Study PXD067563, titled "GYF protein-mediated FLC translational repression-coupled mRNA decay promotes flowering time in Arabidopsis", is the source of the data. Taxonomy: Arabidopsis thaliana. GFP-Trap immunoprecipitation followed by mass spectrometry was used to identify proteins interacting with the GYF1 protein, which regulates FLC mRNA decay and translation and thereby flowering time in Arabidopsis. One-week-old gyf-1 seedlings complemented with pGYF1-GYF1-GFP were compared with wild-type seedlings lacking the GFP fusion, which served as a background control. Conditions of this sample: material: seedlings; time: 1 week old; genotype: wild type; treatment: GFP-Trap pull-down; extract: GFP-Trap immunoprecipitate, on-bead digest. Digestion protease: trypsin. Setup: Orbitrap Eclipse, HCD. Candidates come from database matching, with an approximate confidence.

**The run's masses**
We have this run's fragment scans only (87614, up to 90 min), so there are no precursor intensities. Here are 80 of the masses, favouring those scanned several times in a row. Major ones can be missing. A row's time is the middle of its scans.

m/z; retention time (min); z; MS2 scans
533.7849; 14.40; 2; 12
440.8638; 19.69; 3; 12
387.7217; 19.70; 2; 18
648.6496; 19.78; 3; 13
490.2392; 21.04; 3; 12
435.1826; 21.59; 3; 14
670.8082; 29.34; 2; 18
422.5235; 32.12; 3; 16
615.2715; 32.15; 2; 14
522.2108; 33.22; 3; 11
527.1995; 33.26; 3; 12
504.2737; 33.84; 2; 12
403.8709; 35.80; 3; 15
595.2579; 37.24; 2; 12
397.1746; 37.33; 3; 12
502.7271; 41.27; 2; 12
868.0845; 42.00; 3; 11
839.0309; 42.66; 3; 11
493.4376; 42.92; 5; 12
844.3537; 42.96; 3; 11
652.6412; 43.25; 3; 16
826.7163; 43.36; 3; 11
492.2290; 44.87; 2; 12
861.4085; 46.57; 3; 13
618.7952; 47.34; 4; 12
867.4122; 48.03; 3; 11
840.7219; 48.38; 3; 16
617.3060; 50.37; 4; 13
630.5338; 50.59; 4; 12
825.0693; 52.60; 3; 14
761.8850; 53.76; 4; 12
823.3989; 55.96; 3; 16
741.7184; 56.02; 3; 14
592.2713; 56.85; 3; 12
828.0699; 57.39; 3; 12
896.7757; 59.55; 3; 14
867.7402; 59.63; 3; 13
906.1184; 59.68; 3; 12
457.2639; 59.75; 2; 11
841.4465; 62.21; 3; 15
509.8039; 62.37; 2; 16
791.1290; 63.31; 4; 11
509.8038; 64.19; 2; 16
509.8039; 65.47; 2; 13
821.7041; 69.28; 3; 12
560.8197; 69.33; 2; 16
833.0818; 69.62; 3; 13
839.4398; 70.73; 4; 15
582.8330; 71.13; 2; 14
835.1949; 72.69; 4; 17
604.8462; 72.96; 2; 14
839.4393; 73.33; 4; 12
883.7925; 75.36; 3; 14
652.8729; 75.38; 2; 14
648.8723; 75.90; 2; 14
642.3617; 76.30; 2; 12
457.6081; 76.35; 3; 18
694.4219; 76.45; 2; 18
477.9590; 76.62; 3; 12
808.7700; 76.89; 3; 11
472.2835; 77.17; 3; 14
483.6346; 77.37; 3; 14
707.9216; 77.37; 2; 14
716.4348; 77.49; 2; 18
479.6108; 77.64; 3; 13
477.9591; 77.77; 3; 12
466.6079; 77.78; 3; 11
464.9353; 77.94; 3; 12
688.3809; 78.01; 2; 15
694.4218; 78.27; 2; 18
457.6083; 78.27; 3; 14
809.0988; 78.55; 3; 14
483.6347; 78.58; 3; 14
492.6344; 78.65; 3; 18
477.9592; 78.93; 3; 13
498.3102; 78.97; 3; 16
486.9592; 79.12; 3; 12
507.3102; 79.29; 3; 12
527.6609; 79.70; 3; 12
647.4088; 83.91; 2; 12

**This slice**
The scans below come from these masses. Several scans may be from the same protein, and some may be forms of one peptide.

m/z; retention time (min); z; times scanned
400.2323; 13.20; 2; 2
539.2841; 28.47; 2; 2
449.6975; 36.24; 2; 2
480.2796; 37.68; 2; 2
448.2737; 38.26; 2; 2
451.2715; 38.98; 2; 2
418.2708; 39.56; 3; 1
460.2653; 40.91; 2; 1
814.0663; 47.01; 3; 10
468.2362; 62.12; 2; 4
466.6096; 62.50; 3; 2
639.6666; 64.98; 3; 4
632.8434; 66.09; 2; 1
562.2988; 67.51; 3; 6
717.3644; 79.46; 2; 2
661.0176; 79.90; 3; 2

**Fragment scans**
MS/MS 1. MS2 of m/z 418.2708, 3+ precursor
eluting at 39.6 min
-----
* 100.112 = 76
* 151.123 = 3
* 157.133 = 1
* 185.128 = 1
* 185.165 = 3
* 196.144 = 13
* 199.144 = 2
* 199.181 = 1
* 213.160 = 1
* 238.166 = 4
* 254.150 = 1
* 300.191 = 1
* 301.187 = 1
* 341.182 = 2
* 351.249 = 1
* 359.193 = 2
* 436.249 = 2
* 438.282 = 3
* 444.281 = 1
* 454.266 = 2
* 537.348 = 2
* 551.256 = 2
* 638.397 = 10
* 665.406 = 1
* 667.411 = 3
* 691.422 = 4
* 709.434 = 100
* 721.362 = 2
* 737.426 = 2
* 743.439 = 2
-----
Top candidate: LVALITNVKPGK - 90%
From: Nucleic acid-binding, OB-fold-like protein (At2g40660, Q93VB0)
Fragment matches: 185.165 (a2), 213.160 (b2), 301.187 (y3), 743.439 (y7)

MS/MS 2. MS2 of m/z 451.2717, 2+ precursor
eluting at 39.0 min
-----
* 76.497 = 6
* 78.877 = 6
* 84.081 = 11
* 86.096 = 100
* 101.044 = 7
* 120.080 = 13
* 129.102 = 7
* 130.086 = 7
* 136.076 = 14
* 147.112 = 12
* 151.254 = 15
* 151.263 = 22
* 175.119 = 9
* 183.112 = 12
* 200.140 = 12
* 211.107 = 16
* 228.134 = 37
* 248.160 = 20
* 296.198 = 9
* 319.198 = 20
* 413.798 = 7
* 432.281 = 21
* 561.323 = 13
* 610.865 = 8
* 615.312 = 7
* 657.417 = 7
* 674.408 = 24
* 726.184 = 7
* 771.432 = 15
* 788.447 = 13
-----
Top candidate: LNLELATK - 99%
From: Nucleic acid-binding, OB-fold-like protein (At2g40660, Q93VB0)
Fragment matches: 84.081 (imm. K-NH3), 86.096 (imm. L/I), 129.102 (y1-H2O), 130.086 (y1-NH3), 147.112 (y1), 200.140 (a2), 211.107 (b2-NH3), 228.134 (b2), 248.160 (y2), 319.198 (y3), 432.281 (y4), 561.323 (y5), 674.408 (y6), 788.447 (y7)

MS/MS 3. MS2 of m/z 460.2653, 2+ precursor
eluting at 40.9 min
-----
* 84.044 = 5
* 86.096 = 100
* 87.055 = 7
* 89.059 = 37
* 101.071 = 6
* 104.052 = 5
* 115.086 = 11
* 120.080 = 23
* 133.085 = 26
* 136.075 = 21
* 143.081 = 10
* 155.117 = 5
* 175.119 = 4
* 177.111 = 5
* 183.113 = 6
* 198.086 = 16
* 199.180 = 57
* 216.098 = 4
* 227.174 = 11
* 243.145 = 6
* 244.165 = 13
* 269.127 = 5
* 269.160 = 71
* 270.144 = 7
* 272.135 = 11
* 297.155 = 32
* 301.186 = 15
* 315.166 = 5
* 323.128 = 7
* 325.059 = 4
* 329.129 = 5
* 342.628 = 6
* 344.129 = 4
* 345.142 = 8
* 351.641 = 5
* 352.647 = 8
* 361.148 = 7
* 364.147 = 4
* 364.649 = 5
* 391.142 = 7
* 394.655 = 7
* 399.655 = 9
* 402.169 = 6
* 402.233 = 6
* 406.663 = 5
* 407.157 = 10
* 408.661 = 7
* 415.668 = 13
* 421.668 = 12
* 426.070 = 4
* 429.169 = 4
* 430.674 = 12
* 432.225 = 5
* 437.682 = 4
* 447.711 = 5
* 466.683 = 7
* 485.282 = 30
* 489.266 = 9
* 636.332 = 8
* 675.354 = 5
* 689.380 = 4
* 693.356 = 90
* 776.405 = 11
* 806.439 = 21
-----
Top candidate: LLGFSTGPK - 99%
From: Protein arginine N-methyltransferase 1.1 (PRMT11, Q9SU94)
Fragment matches: 86.096 (imm. L/I), 120.080 (imm. F), 199.180 (a2), 227.174 (b2), 244.165 (y2), 301.186 (y3), 402.233 (y4), 489.266 (y5), 636.332 (y6), 693.356 (y7), 806.439 (y8)

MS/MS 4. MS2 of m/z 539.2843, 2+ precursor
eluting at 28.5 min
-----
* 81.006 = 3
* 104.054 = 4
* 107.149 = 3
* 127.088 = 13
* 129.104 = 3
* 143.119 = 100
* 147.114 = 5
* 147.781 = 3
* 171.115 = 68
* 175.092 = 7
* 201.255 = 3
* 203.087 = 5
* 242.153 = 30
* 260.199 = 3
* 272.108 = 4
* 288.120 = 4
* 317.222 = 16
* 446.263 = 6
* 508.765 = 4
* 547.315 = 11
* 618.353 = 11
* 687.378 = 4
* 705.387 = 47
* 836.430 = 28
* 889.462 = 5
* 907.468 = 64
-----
Top candidate: AVAMSATEGLK - 99%
From: ATP synthase subunit beta, chloroplastic (atpB, P19366)
Fragment matches: 104.054 (imm. M), 129.104 (y1-H2O), 143.119 (a2), 147.114 (y1), 171.115 (b2), 175.092 (int AM-CO), 203.087 (int AM), 242.153 (b3), 260.199 (y2), 288.120 (int TEG), 317.222 (y3), 446.263 (y4), 547.315 (y5), 618.353 (y6), 687.378 (y7-H2O), 705.387 (y7), 836.430 (y8), 889.462 (y9-H2O), 907.468 (y9)

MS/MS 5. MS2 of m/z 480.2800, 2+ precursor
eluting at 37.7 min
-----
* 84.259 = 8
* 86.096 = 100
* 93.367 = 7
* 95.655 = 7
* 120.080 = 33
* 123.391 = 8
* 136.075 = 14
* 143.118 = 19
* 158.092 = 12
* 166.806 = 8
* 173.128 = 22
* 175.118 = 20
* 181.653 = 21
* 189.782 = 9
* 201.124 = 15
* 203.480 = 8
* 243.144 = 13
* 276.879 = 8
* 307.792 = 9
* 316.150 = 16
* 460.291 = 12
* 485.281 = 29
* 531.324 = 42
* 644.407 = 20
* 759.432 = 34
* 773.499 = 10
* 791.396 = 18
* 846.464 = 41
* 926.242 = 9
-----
Top candidate: ISDIATALR - 99%
From: Alpha-galactosidase (Q9LIN8)
Fragment matches: 86.096 (imm. L/I), 158.092 (y1-NH3), 173.128 (a2), 175.118 (y1), 201.124 (b2), 316.150 (b3), 460.291 (y4), 531.324 (y5), 644.407 (y6), 759.432 (y7), 846.464 (y8)

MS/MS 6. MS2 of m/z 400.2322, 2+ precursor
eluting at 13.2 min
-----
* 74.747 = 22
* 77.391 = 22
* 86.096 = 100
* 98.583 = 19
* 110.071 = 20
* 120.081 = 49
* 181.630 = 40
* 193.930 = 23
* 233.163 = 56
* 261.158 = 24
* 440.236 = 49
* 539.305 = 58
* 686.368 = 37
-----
Top candidate: IFVAGHR - 98%
From: Putative GDP-L-fucose synthase 2 (GER2, Q9LMU0) (or a close relative)
Fragment matches: 86.096 (imm. L/I), 110.071 (imm. H), 120.081 (imm. F), 233.163 (a2), 261.158 (b2), 440.236 (y4), 539.305 (y5), 686.368 (y6)

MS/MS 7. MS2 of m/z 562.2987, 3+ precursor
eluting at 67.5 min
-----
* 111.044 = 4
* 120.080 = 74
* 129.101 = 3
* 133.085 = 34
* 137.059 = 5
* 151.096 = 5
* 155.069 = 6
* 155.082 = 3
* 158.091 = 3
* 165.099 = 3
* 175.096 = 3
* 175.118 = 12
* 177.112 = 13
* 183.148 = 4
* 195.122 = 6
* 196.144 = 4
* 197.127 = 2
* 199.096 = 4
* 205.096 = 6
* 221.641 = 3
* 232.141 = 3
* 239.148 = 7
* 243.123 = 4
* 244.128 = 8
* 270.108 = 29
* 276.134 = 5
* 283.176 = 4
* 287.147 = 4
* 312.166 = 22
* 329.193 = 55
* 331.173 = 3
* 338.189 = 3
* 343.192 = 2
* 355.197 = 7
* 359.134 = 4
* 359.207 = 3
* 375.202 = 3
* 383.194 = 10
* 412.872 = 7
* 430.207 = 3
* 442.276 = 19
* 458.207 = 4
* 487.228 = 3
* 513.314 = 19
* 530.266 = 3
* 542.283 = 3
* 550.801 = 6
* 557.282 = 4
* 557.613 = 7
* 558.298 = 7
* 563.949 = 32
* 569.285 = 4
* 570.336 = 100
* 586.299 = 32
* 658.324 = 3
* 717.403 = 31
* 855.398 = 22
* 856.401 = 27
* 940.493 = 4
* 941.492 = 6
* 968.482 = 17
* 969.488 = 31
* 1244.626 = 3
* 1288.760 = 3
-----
Top candidate: KDWGVPGDLFGALPGR - 99%
From: Peroxiredoxin Q, chloroplastic (PRXQ, Q9LU86)
Fragment matches: 120.080 (imm. F), 155.082 (int PG), 158.091 (y1-NH3), 165.099 (y3 2+), 175.118 (y1), 197.127 (int VP), 205.096 (int FG), 221.641 (y4 2+), 232.141 (y2), 244.128 (b2), 270.108 (int PGD), 276.134 (int FGA), 312.166 (y3-NH3), 329.193 (y3), 359.134 (int DWG), 359.207 (y7 2+), 383.194 (int PGDL), 430.207 (b3), 442.276 (y4), 487.228 (b4), 513.314 (y5), 570.336 (y6), 586.299 (b5), 717.403 (y7), 855.398 (b8), 940.493 (a9), 968.482 (b9)

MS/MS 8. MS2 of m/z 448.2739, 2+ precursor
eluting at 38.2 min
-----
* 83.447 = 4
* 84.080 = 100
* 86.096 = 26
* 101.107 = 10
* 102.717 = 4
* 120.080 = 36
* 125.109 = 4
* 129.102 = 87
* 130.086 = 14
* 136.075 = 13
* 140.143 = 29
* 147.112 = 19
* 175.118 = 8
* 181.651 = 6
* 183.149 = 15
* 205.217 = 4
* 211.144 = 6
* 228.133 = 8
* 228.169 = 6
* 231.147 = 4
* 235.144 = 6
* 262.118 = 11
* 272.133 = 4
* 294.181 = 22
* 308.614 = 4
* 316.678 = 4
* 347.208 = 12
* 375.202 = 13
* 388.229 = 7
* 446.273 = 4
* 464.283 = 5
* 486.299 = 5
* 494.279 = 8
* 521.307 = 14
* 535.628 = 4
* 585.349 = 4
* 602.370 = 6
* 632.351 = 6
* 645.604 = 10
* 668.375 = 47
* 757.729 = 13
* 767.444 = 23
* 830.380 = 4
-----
Top candidate: KVFGGLFK - 99%
From: Protein PLASTID TRANSCRIPTIONALLY ACTIVE 16, chloroplastic (PTAC16, Q9STF2)
Fragment matches: 84.080 (imm. K-NH3), 86.096 (imm. L/I), 101.107 (a1), 120.080 (imm. F), 129.102 (y1-H2O), 130.086 (y1-NH3), 147.112 (y1), 211.144 (b2-NH3), 228.133 (int GGL), 228.169 (b2), 262.118 (int FGG), 294.181 (y2), 375.202 (int FGGL), 446.273 (y4-H2O), 464.283 (y4), 521.307 (y5), 602.370 (b6), 668.375 (y6), 767.444 (y7)

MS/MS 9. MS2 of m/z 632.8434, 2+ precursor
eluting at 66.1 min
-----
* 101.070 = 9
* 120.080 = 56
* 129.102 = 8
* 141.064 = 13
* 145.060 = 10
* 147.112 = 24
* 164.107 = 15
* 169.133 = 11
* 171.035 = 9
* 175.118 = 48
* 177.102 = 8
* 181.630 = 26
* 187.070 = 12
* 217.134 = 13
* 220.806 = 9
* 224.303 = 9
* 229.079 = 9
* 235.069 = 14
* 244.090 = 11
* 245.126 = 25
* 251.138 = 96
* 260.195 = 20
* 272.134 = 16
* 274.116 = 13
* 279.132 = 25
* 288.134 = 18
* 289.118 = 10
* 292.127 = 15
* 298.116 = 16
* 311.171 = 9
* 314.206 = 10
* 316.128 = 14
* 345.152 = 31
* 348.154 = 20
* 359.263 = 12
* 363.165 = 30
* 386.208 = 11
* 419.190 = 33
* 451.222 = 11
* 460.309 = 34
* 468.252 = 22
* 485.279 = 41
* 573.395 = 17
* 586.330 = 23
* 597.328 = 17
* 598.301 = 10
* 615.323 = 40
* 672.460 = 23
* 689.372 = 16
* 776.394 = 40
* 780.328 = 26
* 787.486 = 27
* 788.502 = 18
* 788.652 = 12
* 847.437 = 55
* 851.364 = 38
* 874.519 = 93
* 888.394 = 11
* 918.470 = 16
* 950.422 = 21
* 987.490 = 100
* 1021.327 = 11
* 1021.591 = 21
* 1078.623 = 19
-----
Top candidate: AN[Deamidated]GFSDVITVLK - 98%
From: Protein arginine N-methyltransferase 1.1 (PRMT11, Q9SU94)
Fragment matches: 120.080 (imm. F), 129.102 (y1-H2O), 147.112 (y1), 187.070 (b2), 244.090 (b3), 260.195 (y2), 274.116 (int GFS-H2O), 292.127 (int GFS), 314.206 (int VIT), 359.263 (y3), 460.309 (y4), 573.395 (y5), 672.460 (y6), 787.486 (y7), 874.519 (y8), 1021.591 (y9)

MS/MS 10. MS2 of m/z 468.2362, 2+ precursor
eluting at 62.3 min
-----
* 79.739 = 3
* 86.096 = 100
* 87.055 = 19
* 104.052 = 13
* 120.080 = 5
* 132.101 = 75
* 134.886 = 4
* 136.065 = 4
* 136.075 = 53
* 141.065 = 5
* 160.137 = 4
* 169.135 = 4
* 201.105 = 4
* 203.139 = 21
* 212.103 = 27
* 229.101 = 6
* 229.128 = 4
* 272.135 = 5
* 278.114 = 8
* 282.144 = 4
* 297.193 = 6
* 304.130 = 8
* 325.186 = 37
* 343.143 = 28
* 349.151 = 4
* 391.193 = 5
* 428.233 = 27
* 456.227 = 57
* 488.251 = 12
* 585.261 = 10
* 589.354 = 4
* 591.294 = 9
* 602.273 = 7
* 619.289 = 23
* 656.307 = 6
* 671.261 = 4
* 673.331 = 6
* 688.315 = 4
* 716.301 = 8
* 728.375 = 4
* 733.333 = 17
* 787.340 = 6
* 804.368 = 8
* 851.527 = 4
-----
Top candidate: MPNIYNAL - 99%
From: ATP synthase subunit beta, chloroplastic (atpB, P19366)
Fragment matches: 86.096 (imm. L/I), 87.055 (imm. N), 104.052 (imm. M), 132.101 (y1), 136.075 (imm. Y), 201.105 (a2), 203.139 (y2), 212.103 (int PN), 229.101 (b2), 278.114 (int YN), 325.186 (int PNI), 343.143 (b3), 349.151 (int YNA), 428.233 (a4), 456.227 (b4), 488.251 (int PNIY), 591.294 (a5), 619.289 (b5), 673.331 (int PNIYNA), 716.301 (b6-NH3), 733.333 (b6), 787.340 (b7-NH3), 804.368 (b7)

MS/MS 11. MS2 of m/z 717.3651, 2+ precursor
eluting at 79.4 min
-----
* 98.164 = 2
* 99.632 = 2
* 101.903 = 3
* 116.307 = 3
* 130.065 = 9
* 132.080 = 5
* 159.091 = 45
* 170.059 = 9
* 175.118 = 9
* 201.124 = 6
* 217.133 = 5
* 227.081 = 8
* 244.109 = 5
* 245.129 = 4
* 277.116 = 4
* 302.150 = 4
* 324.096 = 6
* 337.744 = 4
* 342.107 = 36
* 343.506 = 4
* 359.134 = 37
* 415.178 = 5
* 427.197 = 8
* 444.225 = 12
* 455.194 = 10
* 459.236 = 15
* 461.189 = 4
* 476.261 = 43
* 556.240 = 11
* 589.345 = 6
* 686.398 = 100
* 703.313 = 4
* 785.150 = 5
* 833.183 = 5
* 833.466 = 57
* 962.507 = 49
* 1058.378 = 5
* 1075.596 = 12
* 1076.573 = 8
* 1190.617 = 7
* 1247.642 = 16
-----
Top candidate: WGDIEFPLPFGR - 99%
From: ATP-citrate synthase alpha chain protein 3 (ACLA-3, O80526) (or a close relative)
Fragment matches: 159.091 (imm. W), 175.118 (y1), 217.133 (int FP-CO), 244.109 (b2), 245.129 (int FP), 277.116 (int EF), 302.150 (int PFG), 359.134 (b3), 459.236 (y4-NH3), 476.261 (y4), 589.345 (y5), 686.398 (y6), 833.466 (y7), 962.507 (y8), 1075.596 (y9), 1190.617 (y10), 1247.642 (y11)

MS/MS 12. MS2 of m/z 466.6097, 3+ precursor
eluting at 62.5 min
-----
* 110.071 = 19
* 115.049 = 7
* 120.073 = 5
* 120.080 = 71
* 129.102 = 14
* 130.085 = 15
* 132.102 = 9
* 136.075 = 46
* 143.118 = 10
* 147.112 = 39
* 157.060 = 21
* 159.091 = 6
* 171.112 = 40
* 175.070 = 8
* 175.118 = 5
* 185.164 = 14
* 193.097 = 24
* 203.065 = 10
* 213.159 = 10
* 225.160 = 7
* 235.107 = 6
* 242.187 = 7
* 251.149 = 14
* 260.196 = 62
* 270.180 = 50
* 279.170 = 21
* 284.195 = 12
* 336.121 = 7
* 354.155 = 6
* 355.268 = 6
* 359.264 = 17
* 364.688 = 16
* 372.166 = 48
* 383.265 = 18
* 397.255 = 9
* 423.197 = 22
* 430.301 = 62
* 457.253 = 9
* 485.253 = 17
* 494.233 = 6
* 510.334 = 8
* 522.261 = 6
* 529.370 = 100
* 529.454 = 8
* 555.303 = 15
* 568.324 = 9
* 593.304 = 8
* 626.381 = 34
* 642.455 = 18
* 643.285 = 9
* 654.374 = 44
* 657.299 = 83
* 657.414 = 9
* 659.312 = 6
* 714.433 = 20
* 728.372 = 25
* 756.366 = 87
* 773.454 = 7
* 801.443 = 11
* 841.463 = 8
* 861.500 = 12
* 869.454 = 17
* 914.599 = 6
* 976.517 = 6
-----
Top candidate: YAHIGDVIVAVIK - 99%
From: Large ribosomal subunit protein uL14c (rpl14, P56792)
Fragment matches: 110.071 (imm. H), 129.102 (y1-H2O), 130.085 (y1-NH3), 136.075 (imm. Y), 143.118 (int IG-CO), 147.112 (y1), 171.112 (int IG), 185.164 (int VI-CO), 213.159 (int VI), 235.107 (b2), 242.187 (y2-H2O), 251.149 (int HI), 260.196 (y2), 270.180 (int VAV), 284.195 (int IVA), 354.155 (b3-H2O), 359.264 (y3), 372.166 (b3), 383.265 (int VIVA), 423.197 (int HIGD), 430.301 (y4), 457.253 (a4), 485.253 (b4), 529.370 (y5), 642.455 (y6), 657.299 (b6), 728.372 (a7), 756.366 (b7), 869.454 (b8)

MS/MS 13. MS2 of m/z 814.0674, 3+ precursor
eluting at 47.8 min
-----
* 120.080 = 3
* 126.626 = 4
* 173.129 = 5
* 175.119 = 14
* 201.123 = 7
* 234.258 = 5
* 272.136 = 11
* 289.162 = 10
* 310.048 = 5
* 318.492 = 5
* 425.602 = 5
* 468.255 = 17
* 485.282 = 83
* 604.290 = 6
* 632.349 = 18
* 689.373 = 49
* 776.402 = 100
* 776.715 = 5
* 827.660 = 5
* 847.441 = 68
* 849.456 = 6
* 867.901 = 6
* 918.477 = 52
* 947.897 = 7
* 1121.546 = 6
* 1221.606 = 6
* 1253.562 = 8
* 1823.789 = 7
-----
Top candidate: no reliable match

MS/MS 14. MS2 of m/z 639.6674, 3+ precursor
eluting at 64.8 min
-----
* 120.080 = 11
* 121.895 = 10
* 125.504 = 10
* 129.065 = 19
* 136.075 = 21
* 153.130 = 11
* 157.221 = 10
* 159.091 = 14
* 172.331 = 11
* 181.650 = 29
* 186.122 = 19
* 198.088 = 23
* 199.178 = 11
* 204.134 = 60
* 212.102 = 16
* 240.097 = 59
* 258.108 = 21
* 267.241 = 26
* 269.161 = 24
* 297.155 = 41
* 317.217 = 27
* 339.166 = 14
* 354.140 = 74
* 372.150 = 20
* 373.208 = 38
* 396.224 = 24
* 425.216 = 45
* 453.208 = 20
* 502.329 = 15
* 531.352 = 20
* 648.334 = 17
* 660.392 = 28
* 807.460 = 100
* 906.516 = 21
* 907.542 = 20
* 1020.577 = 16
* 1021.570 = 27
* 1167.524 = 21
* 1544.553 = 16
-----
Top candidate: [Delta:H(2)C(2)]-NGVVQLIYNNQFQPEK - 40%
From: Peroxiredoxin Q, chloroplastic (PRXQ, Q9LU86), if the peptide is right
Fragment matches: 120.080 (imm. F), 136.075 (imm. Y), 198.088 (b2), 269.161 (a3), 297.155 (b3), 373.208 (y3), 396.224 (b4), 648.334 (y5)

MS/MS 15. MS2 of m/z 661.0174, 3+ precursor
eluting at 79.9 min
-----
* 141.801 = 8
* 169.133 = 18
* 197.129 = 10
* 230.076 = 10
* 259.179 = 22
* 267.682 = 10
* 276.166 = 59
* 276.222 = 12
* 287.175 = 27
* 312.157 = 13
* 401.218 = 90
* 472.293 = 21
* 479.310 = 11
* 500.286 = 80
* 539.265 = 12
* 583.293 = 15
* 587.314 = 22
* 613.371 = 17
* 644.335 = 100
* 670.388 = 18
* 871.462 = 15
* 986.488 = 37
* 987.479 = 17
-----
Top candidate: [Delta:H(2)C(2)]-IFNVLGEPVDNLGPVDTR - 90%
From: ATP synthase subunit beta, chloroplastic (atpB, P19366)
Fragment matches: 169.133 (int PV-CO), 197.129 (int PV), 230.076 (int DN), 259.179 (a2), 276.166 (y2), 287.175 (b2), 312.157 (int PVD), 401.218 (b3), 472.293 (a4), 500.286 (b4), 583.293 (y11-NH3 2+), 587.314 (y5), 613.371 (b5), 644.335 (y6), 670.388 (b6), 871.462 (y8), 986.488 (y9)

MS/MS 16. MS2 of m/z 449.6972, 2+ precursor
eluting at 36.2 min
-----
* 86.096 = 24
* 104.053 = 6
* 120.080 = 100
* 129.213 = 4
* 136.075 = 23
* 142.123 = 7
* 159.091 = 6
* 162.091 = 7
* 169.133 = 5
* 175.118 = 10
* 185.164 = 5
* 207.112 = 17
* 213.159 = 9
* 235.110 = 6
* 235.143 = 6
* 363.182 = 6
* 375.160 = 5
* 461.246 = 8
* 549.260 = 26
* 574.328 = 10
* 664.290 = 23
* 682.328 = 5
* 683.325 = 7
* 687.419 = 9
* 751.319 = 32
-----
Top candidate: FSDWGMR - 99%
From: Protein REGULATOR OF FATTY ACID COMPOSITION 3, chloroplastic (RFC3, Q948R9)
Fragment matches: 104.053 (imm. M), 120.080 (imm. F), 159.091 (imm. W), 175.118 (y1), 207.112 (a2), 235.110 (b2), 363.182 (y3), 549.260 (y4), 664.290 (y5), 751.319 (y6)

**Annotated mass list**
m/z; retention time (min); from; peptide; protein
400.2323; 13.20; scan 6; IFVAGHR; GER2 (or a close relative)
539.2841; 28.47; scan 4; AVAMSATEGLK; atpB
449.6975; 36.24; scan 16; FSDWGMR; RFC3
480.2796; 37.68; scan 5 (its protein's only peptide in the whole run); ISDIATALR; Alpha-galactosidase (Q9LIN8) (rests on one peptide)
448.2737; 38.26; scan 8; KVFGGLFK; PTAC16
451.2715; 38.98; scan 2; LNLELATK; Nucleic acid-binding, OB-fold-like protein (Q93VB0)
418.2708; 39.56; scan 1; LVALITNVKPGK; Nucleic acid-binding, OB-fold-like protein (Q93VB0)
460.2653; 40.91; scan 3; LLGFSTGPK; PRMT11
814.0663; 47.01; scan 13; unassigned; -
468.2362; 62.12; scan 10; MPNIYNAL; atpB
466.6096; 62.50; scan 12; YAHIGDVIVAVIK; rpl14
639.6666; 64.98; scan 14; [Delta:H(2)C(2)]-NGVVQLIYNNQFQPEK (only a guess); PRXQ, if the peptide is right
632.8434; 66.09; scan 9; AN[Deamidated]GFSDVITVLK; PRMT11
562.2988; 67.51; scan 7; KDWGVPGDLFGALPGR; PRXQ
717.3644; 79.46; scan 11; WGDIEFPLPFGR; ACLA-3 (or a close relative)
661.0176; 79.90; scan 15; [Delta:H(2)C(2)]-IFNVLGEPVDNLGPVDTR; atpB

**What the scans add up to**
- Scans 1 and 2: 2 peptides of Nucleic acid-binding, OB-fold-like protein (At2g40660, Q93VB0). These scans cover residues 79-86 and 283-294 of its 389 residues.
- Scans 3 and 9: 2 peptides of Protein arginine N-methyltransferase 1.1 (PRMT11, Q9SU94). These scans cover residues 151-162 and 317-325 of its 390 residues.
- Scans 4, 10 and 15: 3 peptides of ATP synthase subunit beta, chloroplastic (atpB, P19366). These scans cover residues 40-47, 76-86 and 110-127 of its 498 residues.